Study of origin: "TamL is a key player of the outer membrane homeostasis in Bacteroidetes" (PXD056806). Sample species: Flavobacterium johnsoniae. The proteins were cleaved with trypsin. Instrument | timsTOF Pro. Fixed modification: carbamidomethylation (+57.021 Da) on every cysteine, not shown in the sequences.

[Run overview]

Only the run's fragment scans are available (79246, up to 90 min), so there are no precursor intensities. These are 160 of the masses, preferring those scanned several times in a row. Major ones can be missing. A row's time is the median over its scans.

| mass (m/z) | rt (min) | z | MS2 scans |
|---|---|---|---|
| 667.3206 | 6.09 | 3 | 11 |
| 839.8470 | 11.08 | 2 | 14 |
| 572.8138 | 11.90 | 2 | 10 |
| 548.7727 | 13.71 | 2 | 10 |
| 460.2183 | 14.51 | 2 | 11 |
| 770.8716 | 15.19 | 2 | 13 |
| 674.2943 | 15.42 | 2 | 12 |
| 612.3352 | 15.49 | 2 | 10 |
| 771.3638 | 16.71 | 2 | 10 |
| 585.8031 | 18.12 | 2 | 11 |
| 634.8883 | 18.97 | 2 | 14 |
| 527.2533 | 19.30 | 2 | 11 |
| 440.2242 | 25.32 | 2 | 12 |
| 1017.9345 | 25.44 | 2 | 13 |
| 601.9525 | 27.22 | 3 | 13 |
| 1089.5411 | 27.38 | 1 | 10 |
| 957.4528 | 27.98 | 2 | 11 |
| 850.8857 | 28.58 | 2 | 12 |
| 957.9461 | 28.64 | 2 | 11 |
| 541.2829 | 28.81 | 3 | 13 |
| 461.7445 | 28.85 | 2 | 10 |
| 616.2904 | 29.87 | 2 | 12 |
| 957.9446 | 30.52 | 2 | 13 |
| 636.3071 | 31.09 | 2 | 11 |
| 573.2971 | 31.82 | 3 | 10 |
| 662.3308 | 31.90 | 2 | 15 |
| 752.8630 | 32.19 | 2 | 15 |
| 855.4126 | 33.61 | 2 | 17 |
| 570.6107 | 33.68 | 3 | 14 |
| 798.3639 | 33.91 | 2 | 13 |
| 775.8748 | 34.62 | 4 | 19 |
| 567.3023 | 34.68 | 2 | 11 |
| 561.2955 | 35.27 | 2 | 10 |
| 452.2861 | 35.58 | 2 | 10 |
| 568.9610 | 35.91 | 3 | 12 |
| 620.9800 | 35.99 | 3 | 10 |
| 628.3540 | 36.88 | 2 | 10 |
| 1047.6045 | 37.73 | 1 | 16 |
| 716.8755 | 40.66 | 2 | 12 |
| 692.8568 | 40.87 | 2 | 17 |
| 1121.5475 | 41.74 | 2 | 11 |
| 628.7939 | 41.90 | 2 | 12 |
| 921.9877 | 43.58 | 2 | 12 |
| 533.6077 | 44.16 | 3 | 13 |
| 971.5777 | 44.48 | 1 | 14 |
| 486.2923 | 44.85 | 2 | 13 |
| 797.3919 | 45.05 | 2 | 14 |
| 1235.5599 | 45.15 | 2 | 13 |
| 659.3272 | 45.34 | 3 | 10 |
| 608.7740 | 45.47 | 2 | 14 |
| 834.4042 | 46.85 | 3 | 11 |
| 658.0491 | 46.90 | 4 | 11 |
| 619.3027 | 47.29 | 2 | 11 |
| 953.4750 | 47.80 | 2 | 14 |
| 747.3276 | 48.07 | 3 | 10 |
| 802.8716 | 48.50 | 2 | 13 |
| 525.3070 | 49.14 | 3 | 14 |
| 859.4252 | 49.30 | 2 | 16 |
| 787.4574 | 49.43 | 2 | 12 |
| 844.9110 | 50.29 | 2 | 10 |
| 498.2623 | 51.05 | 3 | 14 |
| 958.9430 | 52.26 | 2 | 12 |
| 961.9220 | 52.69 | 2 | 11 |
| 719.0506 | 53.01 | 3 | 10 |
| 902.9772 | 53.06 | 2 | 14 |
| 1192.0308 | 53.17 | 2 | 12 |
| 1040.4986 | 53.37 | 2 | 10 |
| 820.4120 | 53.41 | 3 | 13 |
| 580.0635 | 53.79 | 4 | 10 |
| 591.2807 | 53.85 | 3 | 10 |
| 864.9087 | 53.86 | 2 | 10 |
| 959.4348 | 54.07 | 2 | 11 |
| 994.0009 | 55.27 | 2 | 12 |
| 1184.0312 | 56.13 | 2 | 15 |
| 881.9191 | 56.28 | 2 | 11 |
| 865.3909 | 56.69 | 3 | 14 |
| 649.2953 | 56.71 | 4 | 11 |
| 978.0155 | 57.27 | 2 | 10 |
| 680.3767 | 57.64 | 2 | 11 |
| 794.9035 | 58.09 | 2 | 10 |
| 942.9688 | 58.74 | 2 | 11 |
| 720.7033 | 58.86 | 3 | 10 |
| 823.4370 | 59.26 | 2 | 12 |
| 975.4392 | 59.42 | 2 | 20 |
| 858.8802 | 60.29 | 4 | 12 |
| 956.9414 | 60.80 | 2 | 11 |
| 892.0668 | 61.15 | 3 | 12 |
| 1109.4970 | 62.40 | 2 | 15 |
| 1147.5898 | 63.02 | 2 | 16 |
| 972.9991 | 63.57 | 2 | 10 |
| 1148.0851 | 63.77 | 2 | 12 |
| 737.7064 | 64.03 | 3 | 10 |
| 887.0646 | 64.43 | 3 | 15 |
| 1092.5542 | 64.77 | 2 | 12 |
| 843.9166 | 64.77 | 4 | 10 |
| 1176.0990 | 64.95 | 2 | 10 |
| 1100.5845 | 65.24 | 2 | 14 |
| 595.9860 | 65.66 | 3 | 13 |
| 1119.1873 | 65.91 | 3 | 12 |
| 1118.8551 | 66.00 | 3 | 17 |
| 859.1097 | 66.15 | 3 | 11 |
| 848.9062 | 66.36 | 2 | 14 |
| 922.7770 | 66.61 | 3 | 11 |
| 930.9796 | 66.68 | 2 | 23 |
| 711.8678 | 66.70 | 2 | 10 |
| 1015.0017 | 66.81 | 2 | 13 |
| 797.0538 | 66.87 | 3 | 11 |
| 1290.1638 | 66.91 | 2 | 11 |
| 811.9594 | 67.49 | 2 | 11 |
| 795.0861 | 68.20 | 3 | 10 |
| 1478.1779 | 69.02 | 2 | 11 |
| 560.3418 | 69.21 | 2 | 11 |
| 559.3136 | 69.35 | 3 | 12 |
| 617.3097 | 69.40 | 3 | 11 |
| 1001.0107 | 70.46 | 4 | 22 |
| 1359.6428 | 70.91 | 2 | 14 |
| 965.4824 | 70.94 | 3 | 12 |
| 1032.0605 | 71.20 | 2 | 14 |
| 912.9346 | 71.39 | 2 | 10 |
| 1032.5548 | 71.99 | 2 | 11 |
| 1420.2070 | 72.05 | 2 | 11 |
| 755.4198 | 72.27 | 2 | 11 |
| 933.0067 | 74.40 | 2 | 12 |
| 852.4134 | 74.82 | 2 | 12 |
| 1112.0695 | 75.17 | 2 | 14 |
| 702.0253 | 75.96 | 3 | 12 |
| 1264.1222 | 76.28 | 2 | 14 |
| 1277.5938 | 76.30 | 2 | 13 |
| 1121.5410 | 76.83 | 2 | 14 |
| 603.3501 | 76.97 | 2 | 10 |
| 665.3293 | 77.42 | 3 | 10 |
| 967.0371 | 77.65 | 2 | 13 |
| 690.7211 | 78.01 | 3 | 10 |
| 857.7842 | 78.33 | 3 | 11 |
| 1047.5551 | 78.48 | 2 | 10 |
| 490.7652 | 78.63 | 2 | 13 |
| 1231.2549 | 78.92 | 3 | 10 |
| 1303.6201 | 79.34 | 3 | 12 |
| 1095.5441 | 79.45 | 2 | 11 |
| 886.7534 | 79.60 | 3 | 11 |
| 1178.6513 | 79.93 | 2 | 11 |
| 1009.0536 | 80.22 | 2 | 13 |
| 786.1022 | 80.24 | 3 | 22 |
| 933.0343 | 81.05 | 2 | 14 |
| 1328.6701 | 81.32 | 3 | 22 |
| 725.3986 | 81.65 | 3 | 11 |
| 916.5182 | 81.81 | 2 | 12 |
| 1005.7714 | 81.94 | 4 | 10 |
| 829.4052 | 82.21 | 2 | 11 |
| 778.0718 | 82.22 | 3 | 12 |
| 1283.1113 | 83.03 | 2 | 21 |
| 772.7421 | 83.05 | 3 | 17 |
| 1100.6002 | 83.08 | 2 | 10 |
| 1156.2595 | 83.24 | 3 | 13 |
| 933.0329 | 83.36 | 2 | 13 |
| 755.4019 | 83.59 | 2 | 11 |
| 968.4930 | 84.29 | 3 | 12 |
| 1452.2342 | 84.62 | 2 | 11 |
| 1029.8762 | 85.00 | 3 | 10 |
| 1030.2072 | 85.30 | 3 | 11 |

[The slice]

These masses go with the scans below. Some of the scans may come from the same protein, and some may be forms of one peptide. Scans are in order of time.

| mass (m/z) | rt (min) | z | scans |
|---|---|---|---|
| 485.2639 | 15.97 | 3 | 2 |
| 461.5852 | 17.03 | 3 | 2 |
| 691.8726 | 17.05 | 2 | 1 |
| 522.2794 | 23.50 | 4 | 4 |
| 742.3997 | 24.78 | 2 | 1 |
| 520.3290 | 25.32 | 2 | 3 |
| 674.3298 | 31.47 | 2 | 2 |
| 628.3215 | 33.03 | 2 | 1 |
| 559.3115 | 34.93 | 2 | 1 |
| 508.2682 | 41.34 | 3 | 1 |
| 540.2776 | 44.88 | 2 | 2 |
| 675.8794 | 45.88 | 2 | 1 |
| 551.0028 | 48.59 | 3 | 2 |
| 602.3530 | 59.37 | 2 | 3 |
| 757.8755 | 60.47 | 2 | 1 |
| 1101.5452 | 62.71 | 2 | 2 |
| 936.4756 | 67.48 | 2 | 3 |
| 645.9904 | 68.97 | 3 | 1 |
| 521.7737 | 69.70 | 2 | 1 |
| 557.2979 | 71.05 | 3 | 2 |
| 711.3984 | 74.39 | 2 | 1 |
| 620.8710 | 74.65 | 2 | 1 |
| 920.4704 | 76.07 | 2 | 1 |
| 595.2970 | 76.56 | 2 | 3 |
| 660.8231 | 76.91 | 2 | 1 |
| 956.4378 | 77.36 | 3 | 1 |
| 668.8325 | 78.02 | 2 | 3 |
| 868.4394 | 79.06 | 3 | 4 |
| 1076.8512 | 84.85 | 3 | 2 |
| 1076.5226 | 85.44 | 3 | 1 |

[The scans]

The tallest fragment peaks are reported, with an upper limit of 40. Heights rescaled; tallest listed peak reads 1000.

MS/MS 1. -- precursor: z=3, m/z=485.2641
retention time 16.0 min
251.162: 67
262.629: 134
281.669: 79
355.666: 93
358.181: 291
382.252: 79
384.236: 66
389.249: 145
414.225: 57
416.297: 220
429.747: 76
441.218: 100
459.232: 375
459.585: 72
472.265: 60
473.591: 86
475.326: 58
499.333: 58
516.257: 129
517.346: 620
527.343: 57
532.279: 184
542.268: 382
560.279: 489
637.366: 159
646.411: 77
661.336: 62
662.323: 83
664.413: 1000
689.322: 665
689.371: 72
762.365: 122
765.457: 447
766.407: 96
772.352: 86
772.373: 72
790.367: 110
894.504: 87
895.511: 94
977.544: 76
Peak annotations: y3 +IRK = 416.297; y4 +T = 517.346; y5 +F = 664.413; y6 +T = 765.457; y7 +E = 894.504; y11^3 = 414.225; b4 = 358.181; b5 +T = 459.232; b6 +T = 560.279; b7 +E = 689.322; b8 +T = 790.367; y4-H2O = 499.333; y8-H2O = 977.544; b5-H2O = 441.218; b6-H2O = 542.268; b8-H2O = 772.352; a6 = 532.279; y7+i = 895.511
Best candidate: RGSGTTETFTIRK 99%

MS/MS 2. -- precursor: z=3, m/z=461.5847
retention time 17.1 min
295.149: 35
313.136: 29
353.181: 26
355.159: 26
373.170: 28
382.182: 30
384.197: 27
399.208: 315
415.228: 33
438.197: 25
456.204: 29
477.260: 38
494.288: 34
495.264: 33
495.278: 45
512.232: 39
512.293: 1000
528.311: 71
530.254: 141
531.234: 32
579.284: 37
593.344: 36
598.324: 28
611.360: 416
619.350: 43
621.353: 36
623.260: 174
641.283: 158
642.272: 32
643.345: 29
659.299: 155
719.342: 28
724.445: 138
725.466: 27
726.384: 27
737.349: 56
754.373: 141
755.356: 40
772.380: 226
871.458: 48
Peak annotations: y3 +SHR = 399.208; y4 +L = 512.293; y5 +V = 611.360; y6 +L = 724.445; b3 +EDK = 373.170; b5 +TG = 531.234; b6 +Q = 659.299; b7 +L = 772.380; b8 +V = 871.458; y2-NH3 = 295.149; y3-NH3 = 382.182; y4-NH3 = 495.264; y5-H2O = 593.344; b3-H2O = 355.159; b4-H2O = 456.204; b6-H2O = 641.283; b6-NH3 = 642.272; b7-H2O = 754.373; b7-NH3 = 755.356; internal-KTGQ = 415.228
Best candidate: EDKTGQLVLSHR 99%

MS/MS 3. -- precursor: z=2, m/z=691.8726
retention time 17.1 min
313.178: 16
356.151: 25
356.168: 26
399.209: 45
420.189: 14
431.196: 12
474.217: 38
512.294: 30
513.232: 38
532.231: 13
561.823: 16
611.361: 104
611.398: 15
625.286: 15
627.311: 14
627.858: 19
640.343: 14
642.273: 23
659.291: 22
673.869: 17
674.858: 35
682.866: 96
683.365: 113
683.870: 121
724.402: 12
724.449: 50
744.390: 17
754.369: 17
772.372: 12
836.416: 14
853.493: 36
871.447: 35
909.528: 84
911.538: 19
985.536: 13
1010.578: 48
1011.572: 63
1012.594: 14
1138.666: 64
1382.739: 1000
The same neutral mass as scan 2, at another charge and at about the same time. Shared peaks include that scan's b6, b7, b8, y3, y4, y5 and y6.
Peak annotations: y3 +SHR = 399.209; y4 +L = 512.294; y5 +V = 611.361; y6 +L = 724.449; y8 +GQ = 909.528; y9 +T = 1010.578; y10 +K = 1138.666; b4 = 474.217; b6 +GQ = 659.291; b7 +L = 772.372; b8 +V = 871.447; b3-NH3 = 356.151; b5-H2O = 513.232; b6-NH3 = 642.273; b7-H2O = 754.369; a7 = 744.390; precursor-H2O^2 = 682.866; precursor-NH3^2 = 683.365; precursor = 1382.739; precursor-NH3^2+i = 683.870
Best candidate: EDKTGQLVLSHR 99%

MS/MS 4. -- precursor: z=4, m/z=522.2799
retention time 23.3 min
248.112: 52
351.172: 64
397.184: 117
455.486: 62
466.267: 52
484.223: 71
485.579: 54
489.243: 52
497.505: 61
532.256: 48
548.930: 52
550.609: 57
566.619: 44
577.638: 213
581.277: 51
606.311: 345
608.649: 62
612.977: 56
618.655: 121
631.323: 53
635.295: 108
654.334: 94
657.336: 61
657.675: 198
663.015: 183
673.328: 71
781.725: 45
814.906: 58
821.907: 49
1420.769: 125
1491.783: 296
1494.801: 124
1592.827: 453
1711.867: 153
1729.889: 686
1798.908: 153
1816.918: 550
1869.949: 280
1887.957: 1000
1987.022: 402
Peak annotations: y10^2 = 654.334; y12 +AI = 1491.783; y13 +T = 1592.827; y14 +H = 1729.889; y15 +S = 1816.918; y15^3 = 606.311; y16 +A = 1887.957; y17 +V = 1987.022; y17^3 = 663.015; y14-H2O = 1711.867; y15-H2O = 1798.908; y16-H2O = 1869.949; internal-ASHT = 397.184
Best candidate: VVASHTAIFREEEEKNVK 90%

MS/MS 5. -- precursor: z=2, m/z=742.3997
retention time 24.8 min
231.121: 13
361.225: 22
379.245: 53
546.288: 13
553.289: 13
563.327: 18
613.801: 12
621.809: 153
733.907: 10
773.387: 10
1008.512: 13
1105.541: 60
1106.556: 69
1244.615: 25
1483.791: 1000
Peak annotations: y5 = 546.288; y9 = 1008.512; y10 +P = 1105.541; y10^2 = 553.289; y11^2 +H = 621.809; b3 +IKH = 379.245; b5 +PS = 563.327; precursor = 1483.791
Best candidate: IKHPSEFVNVGEK 90%

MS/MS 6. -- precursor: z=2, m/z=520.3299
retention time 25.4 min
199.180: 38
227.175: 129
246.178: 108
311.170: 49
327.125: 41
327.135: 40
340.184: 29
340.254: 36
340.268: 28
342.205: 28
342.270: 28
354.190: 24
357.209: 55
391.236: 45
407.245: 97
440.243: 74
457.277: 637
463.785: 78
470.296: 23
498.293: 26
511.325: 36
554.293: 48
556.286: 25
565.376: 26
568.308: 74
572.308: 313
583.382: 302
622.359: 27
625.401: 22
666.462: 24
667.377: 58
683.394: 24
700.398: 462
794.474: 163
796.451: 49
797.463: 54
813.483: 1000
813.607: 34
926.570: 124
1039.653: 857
Peak annotations: y2 +VK = 246.178; y4 +PN = 457.277; y5 +D = 572.308; y6 +K = 700.398; y7 +L = 813.483; y7^2 = 407.245; y8 +I = 926.570; y8^2 = 463.785; b2 +II = 227.175; b3 +L = 340.254; b5 +KD = 583.382; b7 +PN = 794.474; y4-NH3 = 440.243; y5-H2O = 554.293; y7-NH3 = 796.451; b5-H2O = 565.376; a2 = 199.180; precursor-H2O^2 = 511.325; precursor = 1039.653; internal-PNV = 311.170; internal-ILKD = 470.296
Best candidate: IILKDPNVK 99%

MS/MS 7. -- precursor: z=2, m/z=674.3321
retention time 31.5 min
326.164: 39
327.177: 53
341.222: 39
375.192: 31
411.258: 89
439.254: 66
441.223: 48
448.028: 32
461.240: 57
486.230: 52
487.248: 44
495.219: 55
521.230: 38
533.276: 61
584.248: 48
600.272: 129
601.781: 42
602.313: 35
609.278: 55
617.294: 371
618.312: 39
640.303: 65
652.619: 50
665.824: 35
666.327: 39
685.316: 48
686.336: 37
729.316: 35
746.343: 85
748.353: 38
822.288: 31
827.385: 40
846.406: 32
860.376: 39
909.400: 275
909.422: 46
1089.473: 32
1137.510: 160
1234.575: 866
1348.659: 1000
Peak annotations: y3 +NNK = 375.192; y5 +NQ = 617.294; y6 +E = 746.343; y7 +Y = 909.400; y9 +DI = 1137.510; y10 +P = 1234.575; b3 +IPD = 326.164; b4 +I = 439.254; b5 +Y = 602.313; y4-NH3 = 486.230; y5-NH3 = 600.272; y6-NH3 = 729.316; y10-NH3^2 = 609.278; b7-H2O = 827.385; a4 = 411.258; precursor-NH3^2 = 665.824; precursor-NH3^2+i = 666.327
Best candidate: IPDIYENQNNK 99%

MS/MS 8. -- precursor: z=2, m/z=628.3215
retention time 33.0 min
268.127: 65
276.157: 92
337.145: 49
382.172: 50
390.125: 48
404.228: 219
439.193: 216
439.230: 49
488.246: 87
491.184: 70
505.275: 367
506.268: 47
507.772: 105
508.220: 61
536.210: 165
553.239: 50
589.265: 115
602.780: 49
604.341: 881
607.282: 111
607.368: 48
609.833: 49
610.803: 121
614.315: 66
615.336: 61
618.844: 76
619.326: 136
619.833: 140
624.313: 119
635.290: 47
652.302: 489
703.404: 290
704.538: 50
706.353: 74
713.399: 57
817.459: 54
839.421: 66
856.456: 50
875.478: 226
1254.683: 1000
Peak annotations: y3 +QTR = 404.228; y4 +T = 505.275; y5 +V = 604.341; y6 +V = 703.404; y7 +N = 817.459; b3 +IN[-17.0265]G = 268.127; b4 +N = 382.172; b5 +G = 439.193; b6 +N = 553.239; b7 +V = 652.302; y4-NH3 = 488.246; y8-H2O = 856.456; b6-NH3 = 536.210; b7-NH3 = 635.290; a7 = 624.313; precursor-H2O^2 = 619.326; precursor-H2O^2+i = 619.833
Best candidate: IN[-17.0265]GNGNVVTQTR 50% or INGN[-17.0265]GNVVTQTR 20%
The peaks do not settle the modification site.

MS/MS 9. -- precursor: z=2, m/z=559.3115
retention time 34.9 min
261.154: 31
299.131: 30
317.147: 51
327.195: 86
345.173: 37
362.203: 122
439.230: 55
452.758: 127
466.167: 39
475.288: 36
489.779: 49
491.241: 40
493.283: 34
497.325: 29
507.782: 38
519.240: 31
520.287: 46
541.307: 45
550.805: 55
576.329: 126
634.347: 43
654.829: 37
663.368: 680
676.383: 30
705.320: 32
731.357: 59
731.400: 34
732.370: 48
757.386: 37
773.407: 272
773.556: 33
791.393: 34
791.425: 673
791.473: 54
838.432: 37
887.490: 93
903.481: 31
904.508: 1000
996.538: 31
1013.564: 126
Peak annotations: y2 +NK = 261.154; y3 +T = 362.203; y4 +L = 475.288; y5 +T = 576.329; y6 +S = 663.368; y7 +Q = 791.425; y8 +L = 904.508; y8^2 = 452.758; y3-NH3 = 345.173; y7-H2O = 773.407; y8-NH3 = 887.490; y9-H2O^2 = 493.283; precursor-NH3^2 = 550.805; internal-QST = 317.147
Best candidate: NVLQSTLTNK 99%

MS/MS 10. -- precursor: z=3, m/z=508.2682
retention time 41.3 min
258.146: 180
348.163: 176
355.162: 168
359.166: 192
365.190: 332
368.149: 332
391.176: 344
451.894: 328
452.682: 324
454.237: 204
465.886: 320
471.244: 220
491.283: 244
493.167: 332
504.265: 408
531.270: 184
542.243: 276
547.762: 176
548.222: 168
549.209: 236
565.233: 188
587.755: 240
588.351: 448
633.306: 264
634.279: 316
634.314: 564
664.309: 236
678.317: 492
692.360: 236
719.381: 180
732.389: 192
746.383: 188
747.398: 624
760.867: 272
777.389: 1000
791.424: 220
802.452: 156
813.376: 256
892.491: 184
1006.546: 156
Peak annotations: y3 +DQ[+0.9840]K = 391.176; y4 +L = 504.265; y5 +E = 633.306; y6 +L = 746.383; y9^2 +SEV = 531.270; b3 +INH = 365.190; b6 +PSE = 678.317; b7 +V = 777.389; y2-H2O = 258.146; b3-NH3 = 348.163; internal-EVLE = 471.244
Best candidate: INHPSEVLELDQ[+0.9840]K 85%

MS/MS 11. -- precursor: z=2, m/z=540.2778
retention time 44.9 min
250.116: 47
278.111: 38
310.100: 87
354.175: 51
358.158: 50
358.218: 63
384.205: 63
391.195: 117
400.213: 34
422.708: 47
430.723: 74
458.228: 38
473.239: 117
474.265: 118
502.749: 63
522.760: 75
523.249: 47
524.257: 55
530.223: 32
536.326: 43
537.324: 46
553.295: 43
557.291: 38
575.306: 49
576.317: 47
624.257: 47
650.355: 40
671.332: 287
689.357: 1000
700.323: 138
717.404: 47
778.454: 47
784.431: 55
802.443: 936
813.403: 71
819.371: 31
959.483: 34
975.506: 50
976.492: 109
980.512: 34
Peak annotations: no assignments
Best candidate: no peptide assigned

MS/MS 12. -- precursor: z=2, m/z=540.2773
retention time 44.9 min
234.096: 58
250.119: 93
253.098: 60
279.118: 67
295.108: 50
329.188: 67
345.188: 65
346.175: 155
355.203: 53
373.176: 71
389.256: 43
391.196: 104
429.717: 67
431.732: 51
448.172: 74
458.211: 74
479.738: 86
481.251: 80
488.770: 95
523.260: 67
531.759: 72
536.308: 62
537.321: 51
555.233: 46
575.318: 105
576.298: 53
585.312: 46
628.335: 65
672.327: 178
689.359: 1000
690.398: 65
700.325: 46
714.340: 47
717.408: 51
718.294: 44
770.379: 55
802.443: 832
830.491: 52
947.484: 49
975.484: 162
Peak annotations: no assignments
Best candidate: no reliable match

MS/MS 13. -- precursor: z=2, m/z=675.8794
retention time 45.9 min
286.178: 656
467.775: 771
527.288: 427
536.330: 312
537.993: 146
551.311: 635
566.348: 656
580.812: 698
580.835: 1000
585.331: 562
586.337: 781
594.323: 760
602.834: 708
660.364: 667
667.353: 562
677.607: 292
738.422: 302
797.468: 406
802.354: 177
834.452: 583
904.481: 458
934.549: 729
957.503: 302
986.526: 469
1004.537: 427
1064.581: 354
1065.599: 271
Peak annotations: y5 = 585.331; y8 +HLV = 934.549; y8^2 = 467.775; y9 +M = 1065.599; b3 +TAI = 286.178; b6 +MHL = 667.353; b9 +VHT = 1004.537; b11^2 +IS = 602.834; y10-H2O^2 = 580.835; b9-H2O = 986.526
Best candidate: TAIMHLVHTISK 99%

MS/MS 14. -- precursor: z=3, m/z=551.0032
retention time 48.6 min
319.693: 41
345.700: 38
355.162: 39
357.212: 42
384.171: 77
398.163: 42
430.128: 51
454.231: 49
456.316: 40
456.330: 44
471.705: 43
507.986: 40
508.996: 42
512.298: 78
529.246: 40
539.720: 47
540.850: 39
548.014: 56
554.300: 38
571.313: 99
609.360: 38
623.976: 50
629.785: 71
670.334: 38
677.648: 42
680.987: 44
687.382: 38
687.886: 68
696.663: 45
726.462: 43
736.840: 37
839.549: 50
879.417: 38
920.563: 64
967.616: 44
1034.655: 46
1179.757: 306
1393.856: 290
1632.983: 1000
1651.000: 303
Peak annotations: y4 = 456.316; y6 +NR = 726.462; y7 +L = 839.549; y8 +Q = 967.616; y9^2 +L = 540.850; y10 +V = 1179.757; y12 +DV = 1393.856; y13^3 +K = 507.986; b5 = 571.313; b3-H2O = 355.162; b4-H2O = 454.231; b12-NH3^2 = 687.886; precursor = 1651.000; internal-QLNR = 512.298
Best candidate: EKDVVLQLNRPVIK 99%

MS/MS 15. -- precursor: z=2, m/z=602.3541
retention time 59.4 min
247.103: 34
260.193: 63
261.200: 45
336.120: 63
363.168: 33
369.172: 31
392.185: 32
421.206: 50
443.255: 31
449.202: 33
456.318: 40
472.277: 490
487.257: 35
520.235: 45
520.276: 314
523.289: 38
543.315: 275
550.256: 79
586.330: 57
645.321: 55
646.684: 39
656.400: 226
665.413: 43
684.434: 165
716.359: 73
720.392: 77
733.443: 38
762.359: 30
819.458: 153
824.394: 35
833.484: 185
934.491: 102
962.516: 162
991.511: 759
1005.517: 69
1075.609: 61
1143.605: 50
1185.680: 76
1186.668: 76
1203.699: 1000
Peak annotations: y4 = 520.276; y6 +TV = 720.392; y7 +I = 833.484; y8 +E = 962.516; y9 +I = 1075.609; b6 = 684.434; precursor = 1203.699
Best candidate: KIEITVPFEK 99%

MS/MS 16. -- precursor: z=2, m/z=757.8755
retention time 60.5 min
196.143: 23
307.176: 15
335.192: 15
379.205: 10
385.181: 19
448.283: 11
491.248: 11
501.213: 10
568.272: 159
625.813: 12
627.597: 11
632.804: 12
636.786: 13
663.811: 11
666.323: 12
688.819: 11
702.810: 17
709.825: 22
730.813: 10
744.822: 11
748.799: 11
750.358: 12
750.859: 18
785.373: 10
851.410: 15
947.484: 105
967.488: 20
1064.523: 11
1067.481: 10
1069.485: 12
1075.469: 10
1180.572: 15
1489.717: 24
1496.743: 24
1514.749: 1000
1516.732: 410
Peak annotations: y3 +TSK = 335.192; y4 +I = 448.283; y8 = 947.484; b5 = 568.272; b7 +PW = 851.410; b9 +TD = 1067.481; b10 +I = 1180.572; b3-H2O = 307.176; precursor = 1514.749
Best candidate: QLT[-18.0106]QDPWTDITSK 35%

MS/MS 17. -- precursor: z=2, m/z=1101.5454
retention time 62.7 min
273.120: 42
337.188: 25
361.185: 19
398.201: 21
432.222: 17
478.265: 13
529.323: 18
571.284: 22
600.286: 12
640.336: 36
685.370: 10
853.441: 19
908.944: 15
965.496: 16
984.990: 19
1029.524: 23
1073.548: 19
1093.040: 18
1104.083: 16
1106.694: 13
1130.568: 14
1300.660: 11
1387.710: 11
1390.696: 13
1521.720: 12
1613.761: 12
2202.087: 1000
Peak annotations: y5 = 640.336; y7 +NV = 853.441; y9 +YN = 1130.568; y11 +GI = 1300.660; y12 +S = 1387.710; y16^2 = 908.944; y17^2 +I = 965.496; y18^2 +Q = 1029.524; b3 +GSQ = 273.120; b18^2 = 984.990; precursor-NH3^2 = 1093.040; precursor = 2202.087
Best candidate: GSQIGLQMSGIYNNVYKDSK 90%

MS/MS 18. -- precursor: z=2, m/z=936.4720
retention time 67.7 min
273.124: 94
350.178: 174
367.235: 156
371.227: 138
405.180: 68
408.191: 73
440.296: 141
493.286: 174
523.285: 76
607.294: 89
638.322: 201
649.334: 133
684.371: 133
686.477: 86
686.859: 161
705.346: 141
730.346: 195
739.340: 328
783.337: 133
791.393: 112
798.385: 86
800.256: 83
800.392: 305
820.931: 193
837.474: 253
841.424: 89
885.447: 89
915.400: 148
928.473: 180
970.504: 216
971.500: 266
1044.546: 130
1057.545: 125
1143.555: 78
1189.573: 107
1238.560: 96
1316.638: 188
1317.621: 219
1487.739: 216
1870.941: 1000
Relative to scan 17, this peptide measures about 330.15 Da lighter. Shared peaks include that scan's b3. Shifted by that mass: scan 17's y7 to 523.285 (y4 here), y11 to 970.504 (y8 here), y12 to 1057.545 (y9 here).
Peak annotations: y4 = 523.285; y6 +YN = 800.392; y8 +GI = 970.504; y9 +S = 1057.545; y11 +QM = 1316.638; b3 +GSQ = 273.124; b7 = 684.371; y14-H2O^2 = 791.393; b8-NH3 = 798.385; y8+i = 971.500
Best candidate: GSQIGLQMSGIYNNVYK 90%

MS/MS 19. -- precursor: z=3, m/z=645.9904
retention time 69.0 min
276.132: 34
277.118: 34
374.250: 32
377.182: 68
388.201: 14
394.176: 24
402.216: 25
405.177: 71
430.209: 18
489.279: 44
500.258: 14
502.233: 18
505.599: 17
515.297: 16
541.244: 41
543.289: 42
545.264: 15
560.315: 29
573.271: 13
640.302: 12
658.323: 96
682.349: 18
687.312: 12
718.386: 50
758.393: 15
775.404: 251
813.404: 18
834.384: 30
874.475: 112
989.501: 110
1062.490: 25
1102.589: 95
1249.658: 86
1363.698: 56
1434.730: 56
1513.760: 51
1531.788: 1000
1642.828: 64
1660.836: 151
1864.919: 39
Peak annotations: y3 +AKR = 374.250; y4 +D = 489.279; y5 +A = 560.315; y7 +GT = 718.386; y8 +G = 775.404; y8^2 = 388.201; y9 +V = 874.475; y10 +D = 989.501; y11 +L = 1102.589; y12 +F = 1249.658; y13 +N = 1363.698; y13^2 = 682.349; y14 +A = 1434.730; y15 +P = 1531.788; y16 +E = 1660.836; y18 +GF = 1864.919; b3 +AGF = 276.132; b4 +E = 405.177; b5 +P = 502.233; b6 +A = 573.271; b7 +N = 687.312; b8 +F = 834.384; b10 +LD = 1062.490; y5-NH3 = 543.289; y8-NH3 = 758.393; y15-H2O = 1513.760; y16-H2O = 1642.828; a4 = 377.182; internal-FE = 277.118; internal-PANF = 430.209; internal-PANFLD = 658.323
Best candidate: AGFEPANFLDVGGTADAKR 99%

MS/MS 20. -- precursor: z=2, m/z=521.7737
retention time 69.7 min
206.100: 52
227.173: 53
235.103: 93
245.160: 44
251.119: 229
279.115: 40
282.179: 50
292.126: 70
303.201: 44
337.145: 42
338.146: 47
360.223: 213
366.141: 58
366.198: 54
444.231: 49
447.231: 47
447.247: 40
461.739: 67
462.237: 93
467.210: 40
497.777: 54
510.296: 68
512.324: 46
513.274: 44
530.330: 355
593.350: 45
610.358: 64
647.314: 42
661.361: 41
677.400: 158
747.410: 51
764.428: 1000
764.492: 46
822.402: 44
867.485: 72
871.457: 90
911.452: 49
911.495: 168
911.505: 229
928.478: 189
Peak annotations: y3 +VGK = 303.201; y4 +G = 360.223; y6 +GI = 530.330; y7 +F = 677.400; y8 +S = 764.428; y9 +F = 911.495; b2 +MF = 279.115; y8-NH3 = 747.410; y9-H2O^2 = 447.247; a2 = 251.119; internal-SFG = 292.126
Best candidate: MFSFGIGVGK 99%

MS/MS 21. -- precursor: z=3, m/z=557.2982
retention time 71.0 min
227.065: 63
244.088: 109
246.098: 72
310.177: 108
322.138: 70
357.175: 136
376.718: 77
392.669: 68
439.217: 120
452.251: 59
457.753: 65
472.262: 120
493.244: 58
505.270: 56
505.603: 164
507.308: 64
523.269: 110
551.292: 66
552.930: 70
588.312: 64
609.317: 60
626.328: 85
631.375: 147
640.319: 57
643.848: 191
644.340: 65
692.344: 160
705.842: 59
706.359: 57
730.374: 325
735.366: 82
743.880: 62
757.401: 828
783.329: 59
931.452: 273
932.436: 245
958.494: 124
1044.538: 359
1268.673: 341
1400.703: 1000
Peak annotations: y2 +YK = 310.177; y3 +E = 439.217; y5 +KY = 730.374; y7 +SN = 931.452; y8 +L = 1044.538; y11 +DQL = 1400.703; y12^2 +L = 757.401; y12^3 = 505.270; y5-NH3^2 = 357.175; y10-NH3 = 1268.673; y11-NH3^2 = 692.344; b6-NH3 = 609.317; precursor-H2O^3 = 551.292; internal-SNKY = 493.244
Best candidate: GVLDQLLSNKYEYK 99%

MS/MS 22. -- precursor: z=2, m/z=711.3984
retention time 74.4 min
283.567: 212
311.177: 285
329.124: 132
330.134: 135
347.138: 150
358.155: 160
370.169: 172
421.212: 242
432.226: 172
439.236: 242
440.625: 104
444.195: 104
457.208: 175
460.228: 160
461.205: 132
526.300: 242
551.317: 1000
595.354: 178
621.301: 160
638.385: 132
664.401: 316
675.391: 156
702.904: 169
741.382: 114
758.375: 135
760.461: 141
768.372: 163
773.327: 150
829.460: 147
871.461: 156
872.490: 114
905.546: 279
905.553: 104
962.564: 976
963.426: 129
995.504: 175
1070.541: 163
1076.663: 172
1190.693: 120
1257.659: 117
Peak annotations: y4 = 551.317; y5 +I = 664.401; y7 +QI = 905.546; y8 +G = 962.564; y10^2 +NL = 595.354; b3 +MTN = 347.138; b4 +L = 460.228; b7 +GQI = 758.375; b8 +I = 871.461; y3-NH3 = 421.212; y6-NH3 = 760.461; b3-H2O = 329.124; b11-H2O = 1257.659; a4 = 432.226
Best candidate: MTNLGQIILQYK 99%

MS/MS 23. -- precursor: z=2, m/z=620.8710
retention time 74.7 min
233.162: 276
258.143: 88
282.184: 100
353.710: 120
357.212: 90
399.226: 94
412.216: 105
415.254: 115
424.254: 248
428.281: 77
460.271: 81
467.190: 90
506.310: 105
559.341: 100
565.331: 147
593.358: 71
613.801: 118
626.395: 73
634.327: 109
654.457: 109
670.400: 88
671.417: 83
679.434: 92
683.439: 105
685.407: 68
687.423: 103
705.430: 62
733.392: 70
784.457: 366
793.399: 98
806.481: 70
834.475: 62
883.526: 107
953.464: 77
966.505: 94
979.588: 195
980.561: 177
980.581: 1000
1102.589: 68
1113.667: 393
Peak annotations: y4 = 460.271; y7 +NLP = 784.457; y8 +V = 883.526; y9 +P = 980.581; y2-H2O = 258.143; b8-H2O = 834.475; a2 = 233.162; internal-PVNL = 424.254
Best candidate: IFPVNLPALQ[+0.9840]K 55% or IFPVN[+0.9840]LPALQK 40%
The peaks do not settle the modification site.

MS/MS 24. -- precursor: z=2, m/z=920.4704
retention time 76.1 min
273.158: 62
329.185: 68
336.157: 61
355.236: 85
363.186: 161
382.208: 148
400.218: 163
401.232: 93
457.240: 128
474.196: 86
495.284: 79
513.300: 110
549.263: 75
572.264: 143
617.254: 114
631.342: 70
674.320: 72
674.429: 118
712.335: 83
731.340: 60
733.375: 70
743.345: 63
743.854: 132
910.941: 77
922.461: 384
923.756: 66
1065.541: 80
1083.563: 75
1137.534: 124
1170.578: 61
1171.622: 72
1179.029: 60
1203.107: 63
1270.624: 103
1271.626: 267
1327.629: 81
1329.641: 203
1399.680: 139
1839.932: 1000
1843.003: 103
Peak annotations: y3 +SEK = 363.186; y4 +W = 549.263; y5 +Y = 712.335; y10 = 1270.624; y11 +G = 1327.629; y13^2 +SA = 743.345; b4 = 355.236; b6 +SA = 513.300; b6-H2O = 495.284; precursor = 1839.932
Best candidate: GLAISAGPSFNLYWSEK 90%

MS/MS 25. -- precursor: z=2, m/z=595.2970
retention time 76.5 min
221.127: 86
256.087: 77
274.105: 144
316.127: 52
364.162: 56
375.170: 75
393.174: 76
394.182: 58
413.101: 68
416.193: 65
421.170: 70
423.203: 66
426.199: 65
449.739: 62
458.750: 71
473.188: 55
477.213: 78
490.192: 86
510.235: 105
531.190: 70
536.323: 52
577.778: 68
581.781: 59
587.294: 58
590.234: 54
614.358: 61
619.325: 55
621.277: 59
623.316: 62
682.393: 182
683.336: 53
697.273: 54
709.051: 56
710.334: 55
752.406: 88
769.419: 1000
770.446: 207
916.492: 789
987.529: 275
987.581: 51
Peak annotations: y5 = 682.393; y6 +S = 769.419; y7 +F = 916.492; y7^2 = 458.750; y8 +A = 987.529; b3 +DSA = 274.105; b4 +F = 421.170; y6-NH3 = 752.406; y7-H2O^2 = 449.739; b5-H2O = 490.192; a4 = 393.174; internal-FSFQ = 510.235
Best candidate: DSAFSFQLFK 85%

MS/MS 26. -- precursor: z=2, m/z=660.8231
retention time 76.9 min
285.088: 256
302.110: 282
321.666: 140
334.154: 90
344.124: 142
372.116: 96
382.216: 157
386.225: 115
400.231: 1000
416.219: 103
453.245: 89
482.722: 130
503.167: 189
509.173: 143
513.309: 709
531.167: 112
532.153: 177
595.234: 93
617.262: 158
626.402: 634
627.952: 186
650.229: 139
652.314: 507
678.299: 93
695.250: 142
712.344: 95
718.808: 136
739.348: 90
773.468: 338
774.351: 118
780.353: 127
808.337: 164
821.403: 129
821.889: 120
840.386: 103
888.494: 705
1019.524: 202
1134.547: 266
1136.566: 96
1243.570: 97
Peak annotations: y3 +PQR = 400.231; y4 +L = 513.309; y5 +I = 626.402; y6 +F = 773.468; y7 +D = 888.494; y8 +M = 1019.524; y9 +D = 1134.547; b2 +WD = 302.110; b5 +MDF = 695.250; b6 +I = 808.337; precursor-NH3^2 = 652.314; internal-DMDF = 509.173
Best candidate: WDMDFILPQR 99%

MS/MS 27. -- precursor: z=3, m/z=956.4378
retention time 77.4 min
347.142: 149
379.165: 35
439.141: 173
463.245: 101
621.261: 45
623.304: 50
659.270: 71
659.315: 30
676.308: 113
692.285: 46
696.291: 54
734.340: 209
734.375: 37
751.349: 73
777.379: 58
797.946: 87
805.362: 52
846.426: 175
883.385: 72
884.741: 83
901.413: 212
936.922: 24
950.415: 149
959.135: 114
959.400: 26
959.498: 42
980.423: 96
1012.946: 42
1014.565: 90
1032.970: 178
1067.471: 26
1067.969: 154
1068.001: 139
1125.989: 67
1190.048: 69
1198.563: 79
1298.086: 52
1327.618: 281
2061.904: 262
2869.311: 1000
Peak annotations: y6 = 676.308; y8 +GI = 846.426; y13^2 = 751.349; y15^2 +NW = 901.413; y18^2 +ANF = 1067.471; y22^3 = 884.741; b5 = 621.261; b6 +L = 734.340; b7 +A = 805.362; b17-NH3 = 2061.904; a7 = 777.379; precursor-H2O^3 = 950.415
Best candidate: SQEEFLANFNWHNFQEGIDAVDEK 90%

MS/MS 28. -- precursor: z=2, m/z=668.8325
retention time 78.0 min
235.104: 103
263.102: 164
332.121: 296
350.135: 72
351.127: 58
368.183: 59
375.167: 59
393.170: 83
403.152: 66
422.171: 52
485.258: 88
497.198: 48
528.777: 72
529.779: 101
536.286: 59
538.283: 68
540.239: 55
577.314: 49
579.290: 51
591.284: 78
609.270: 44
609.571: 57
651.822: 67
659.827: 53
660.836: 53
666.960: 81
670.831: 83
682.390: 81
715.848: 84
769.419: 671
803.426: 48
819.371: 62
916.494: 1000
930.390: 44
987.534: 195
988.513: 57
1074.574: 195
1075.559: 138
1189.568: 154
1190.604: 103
Against scan 25, this peptide measures about 147.07 Da heavier. The peaks in common include scan 25's y5, y6, y7 and y8.
Peak annotations: y5 = 682.390; y6 +S = 769.419; y7 +F = 916.494; y8 +A = 987.534; y9 +S = 1074.574; y10 +D = 1189.568; b2 +FD = 263.102; b3 +S = 350.135; b8 = 930.390; y8-H2O^2 = 485.258; y9-H2O^2 = 528.777; b3-H2O = 332.121; a2 = 235.104; precursor-H2O^2 = 659.827; internal-FQLF = 536.286
Best candidate: FDSAFSFQLFK 99%

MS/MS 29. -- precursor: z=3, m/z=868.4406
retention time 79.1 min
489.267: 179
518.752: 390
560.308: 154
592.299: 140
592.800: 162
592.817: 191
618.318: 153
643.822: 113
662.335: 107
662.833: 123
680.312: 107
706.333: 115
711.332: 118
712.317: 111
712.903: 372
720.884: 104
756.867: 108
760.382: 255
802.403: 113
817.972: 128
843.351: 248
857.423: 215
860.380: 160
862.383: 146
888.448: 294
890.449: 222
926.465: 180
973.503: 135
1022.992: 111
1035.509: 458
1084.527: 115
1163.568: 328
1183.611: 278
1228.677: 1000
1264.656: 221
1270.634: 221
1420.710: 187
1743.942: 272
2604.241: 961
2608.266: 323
Peak annotations: y4 = 489.267; y5 +A = 560.308; y7 +EA = 760.382; y8 +Q = 888.448; y9 +F = 1035.509; y10 +Q = 1163.568; y13 +SAV = 1420.710; y16 +PIL = 1743.942; b8 = 860.380; b11 +PIL = 1183.611; b12 +S = 1270.634; b7-H2O = 711.332; b7-NH3 = 712.317; b8-NH3 = 843.351
Best candidate: ELIDNSGMPILSAVQFQEAADQVK 90%

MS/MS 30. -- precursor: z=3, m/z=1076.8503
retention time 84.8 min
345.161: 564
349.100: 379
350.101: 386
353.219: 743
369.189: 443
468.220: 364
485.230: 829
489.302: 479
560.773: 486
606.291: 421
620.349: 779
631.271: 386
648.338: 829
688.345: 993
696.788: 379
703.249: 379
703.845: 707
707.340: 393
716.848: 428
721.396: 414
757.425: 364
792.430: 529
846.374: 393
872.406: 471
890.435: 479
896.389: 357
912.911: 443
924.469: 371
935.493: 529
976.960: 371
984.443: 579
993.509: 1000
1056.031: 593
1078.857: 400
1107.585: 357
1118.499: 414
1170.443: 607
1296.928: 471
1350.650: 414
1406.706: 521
Peak annotations: no assignments
Best candidate: no peptide assigned

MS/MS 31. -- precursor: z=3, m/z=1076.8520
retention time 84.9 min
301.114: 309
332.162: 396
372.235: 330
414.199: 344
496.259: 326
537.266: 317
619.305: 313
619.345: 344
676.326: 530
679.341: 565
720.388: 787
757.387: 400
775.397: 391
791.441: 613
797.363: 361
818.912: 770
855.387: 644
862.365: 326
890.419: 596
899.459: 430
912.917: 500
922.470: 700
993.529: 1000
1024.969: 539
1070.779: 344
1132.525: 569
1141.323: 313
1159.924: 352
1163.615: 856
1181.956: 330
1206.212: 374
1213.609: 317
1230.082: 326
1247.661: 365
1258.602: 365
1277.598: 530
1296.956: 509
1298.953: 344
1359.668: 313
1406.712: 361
Peak annotations: y5 = 619.345; y6 +T = 720.388; y7 +A = 791.441; y8 +M = 922.470; y9 +A = 993.529; y11 +GL = 1163.615; y14 +N[+0.9840]GA = 1406.712; y16^2 +MV = 818.912; b6 = 676.326; b7 +V = 775.397; b8 +D = 890.419; b7-H2O = 757.387; b12-H2O = 1258.602; internal-N[+0.9840]GAG = 301.114
Best candidate: EVGLNYVDLDGTVGCMVN[+0.9840]GAGLAMATMDLIK 80%

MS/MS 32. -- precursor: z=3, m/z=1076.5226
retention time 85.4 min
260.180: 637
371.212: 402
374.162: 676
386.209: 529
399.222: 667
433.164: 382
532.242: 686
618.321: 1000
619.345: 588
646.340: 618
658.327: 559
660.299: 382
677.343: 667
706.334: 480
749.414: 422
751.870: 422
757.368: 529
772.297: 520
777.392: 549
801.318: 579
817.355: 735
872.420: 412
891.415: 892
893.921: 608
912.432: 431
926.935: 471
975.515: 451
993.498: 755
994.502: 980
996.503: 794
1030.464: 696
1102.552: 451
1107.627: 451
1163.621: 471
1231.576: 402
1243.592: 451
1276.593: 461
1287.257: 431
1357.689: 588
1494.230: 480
Peak annotations: y5 = 619.345; y9 = 993.498; y11 +GL = 1163.621; y13^2 +GA = 646.340; y18^2 = 926.935; b4 = 399.222; b12 = 1276.593; y9-H2O = 975.515; b6-H2O = 658.327; b8-H2O = 872.420
Best candidate: EVGLNYVDLDGTVGCMVNGAGLAMATMDLIK 60%

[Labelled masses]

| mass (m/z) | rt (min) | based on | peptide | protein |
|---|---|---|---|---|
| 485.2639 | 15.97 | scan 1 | RGSGTTETFTIRK | rplS |
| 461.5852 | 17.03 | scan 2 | EDKTGQLVLSHR | 30S ribosomal protein S1 (A0A1M6TFV7) |
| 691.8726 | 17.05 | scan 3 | EDKTGQLVLSHR | 30S ribosomal protein S1 (A0A1M6TFV7) |
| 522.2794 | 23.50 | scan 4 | VVASHTAIFREEEEKNVK | 30S ribosomal protein S1 (A0A1M6TFV7) |
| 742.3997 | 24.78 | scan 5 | IKHPSEFVNVGEK | 30S ribosomal protein S1 (A0A1M6TFV7) |
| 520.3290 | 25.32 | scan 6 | IILKDPNVK | sucC |
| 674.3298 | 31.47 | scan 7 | IPDIYENQNNK | Type II restriction enzyme (A5FFC1) |
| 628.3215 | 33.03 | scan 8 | IN[-17.0265]GNGNVVTQTR (uncertain) | Putative auto-transporter adhesin head GIN domain-containing protein (A5FGA3), if the peptide is right |
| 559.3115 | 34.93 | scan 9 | NVLQSTLTNK | CarboxypepD_reg-like domain-containing protein (A5FAH9) |
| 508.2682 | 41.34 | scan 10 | INHPSEVLELDQ[+0.9840]K | 30S ribosomal protein S1 (A0A1M6TFV7) |
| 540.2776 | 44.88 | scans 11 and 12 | unknown | - |
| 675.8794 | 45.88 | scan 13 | TAIMHLVHTISK | Major facilitator superfamily MFS_1 (A5FCT7) |
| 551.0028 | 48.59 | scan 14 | EKDVVLQLNRPVIK | Type II restriction enzyme (A5FFC1) |
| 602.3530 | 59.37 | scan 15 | KIEITVPFEK | Putative auto-transporter adhesin head GIN domain-containing protein (A5FGA3) |
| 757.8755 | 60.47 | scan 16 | QLT[-18.0106]QDPWTDITSK (only a guess) | 30S ribosomal protein S1 (A0A1M6TFV7), if the peptide is right |
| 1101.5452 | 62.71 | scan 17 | GSQIGLQMSGIYNNVYKDSK | CarboxypepD_reg-like domain-containing protein (A5FAH9) |
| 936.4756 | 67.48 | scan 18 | GSQIGLQMSGIYNNVYK | CarboxypepD_reg-like domain-containing protein (A5FAH9) |
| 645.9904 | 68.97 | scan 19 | AGFEPANFLDVGGTADAKR | sucC |
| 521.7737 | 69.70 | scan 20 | MFSFGIGVGK | CarboxypepD_reg-like domain-containing protein (A5FAH9) |
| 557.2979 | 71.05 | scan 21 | GVLDQLLSNKYEYK | CarboxypepD_reg-like domain-containing protein (A5FAH9) |
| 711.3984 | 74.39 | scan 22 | MTNLGQIILQYK | Type II restriction enzyme (A5FFC1) |
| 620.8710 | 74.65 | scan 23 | IFPVNLPALQ[+0.9840]K (site uncertain) | rplS |
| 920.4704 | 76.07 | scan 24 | GLAISAGPSFNLYWSEK | CarboxypepD_reg-like domain-containing protein (A5FAH9) |
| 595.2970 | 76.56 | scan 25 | DSAFSFQLFK | CarboxypepD_reg-like domain-containing protein (A5FAH9) |
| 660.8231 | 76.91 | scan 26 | WDMDFILPQR | DUF6268 domain-containing protein (A0A1M5FR34) |
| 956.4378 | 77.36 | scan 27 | SQEEFLANFNWHNFQEGIDAVDEK | 30S ribosomal protein S1 (A0A1M6TFV7) |
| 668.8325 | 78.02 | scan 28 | FDSAFSFQLFK | CarboxypepD_reg-like domain-containing protein (A5FAH9) |
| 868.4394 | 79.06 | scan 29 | ELIDNSGMPILSAVQFQEAADQVK | sucC |
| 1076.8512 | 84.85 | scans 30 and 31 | EVGLNYVDLDGTVGCMVN[+0.9840]GAGLAMATMDLIK (uncertain) | sucC, if the peptide is right |
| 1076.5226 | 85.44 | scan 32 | EVGLNYVDLDGTVGCMVNGAGLAMATMDLIK (uncertain) | sucC, if the peptide is right |

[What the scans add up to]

- Scans 1 and 23: 2 peptides of Large ribosomal subunit protein bL19 (rplS, A5FHV5). These scans cover residues 52-64 and 74-84 of its 116 residues.
- Scans 2, 3, 4, 5, 10 and 27: 5 peptides of 30S ribosomal protein S1 (SAMN05444388_11595, A0A1M6TFV7). These scans cover residues 7-30, 101-112, 253-265, 427-439 and 536-553 of its 591 residues. Scan 16 may belong here too.
- Scans 6, 19 and 29: 3 peptides of Succinate--CoA ligase [ADP-forming] subunit beta (sucC, A5FHX8). These scans cover residues 288-306, 313-321 and 370-393 of its 397 residues. Scans 31 and 32 may belong here too.
- Scans 7, 14 and 22: 3 peptides of Type II restriction enzyme (Fjoh_3075, A5FFC1). These scans cover residues 1-12, 90-100 and 363-376 of its 414 residues.
- Scans 9, 17, 18, 20, 21, 24, 25 and 28: 8 peptides of CarboxypepD_reg-like domain-containing protein (Fjoh_4789, A5FAH9). These scans cover residues 82-95, 149-158, 340-359, 475-484 and 517-544 of its 587 residues.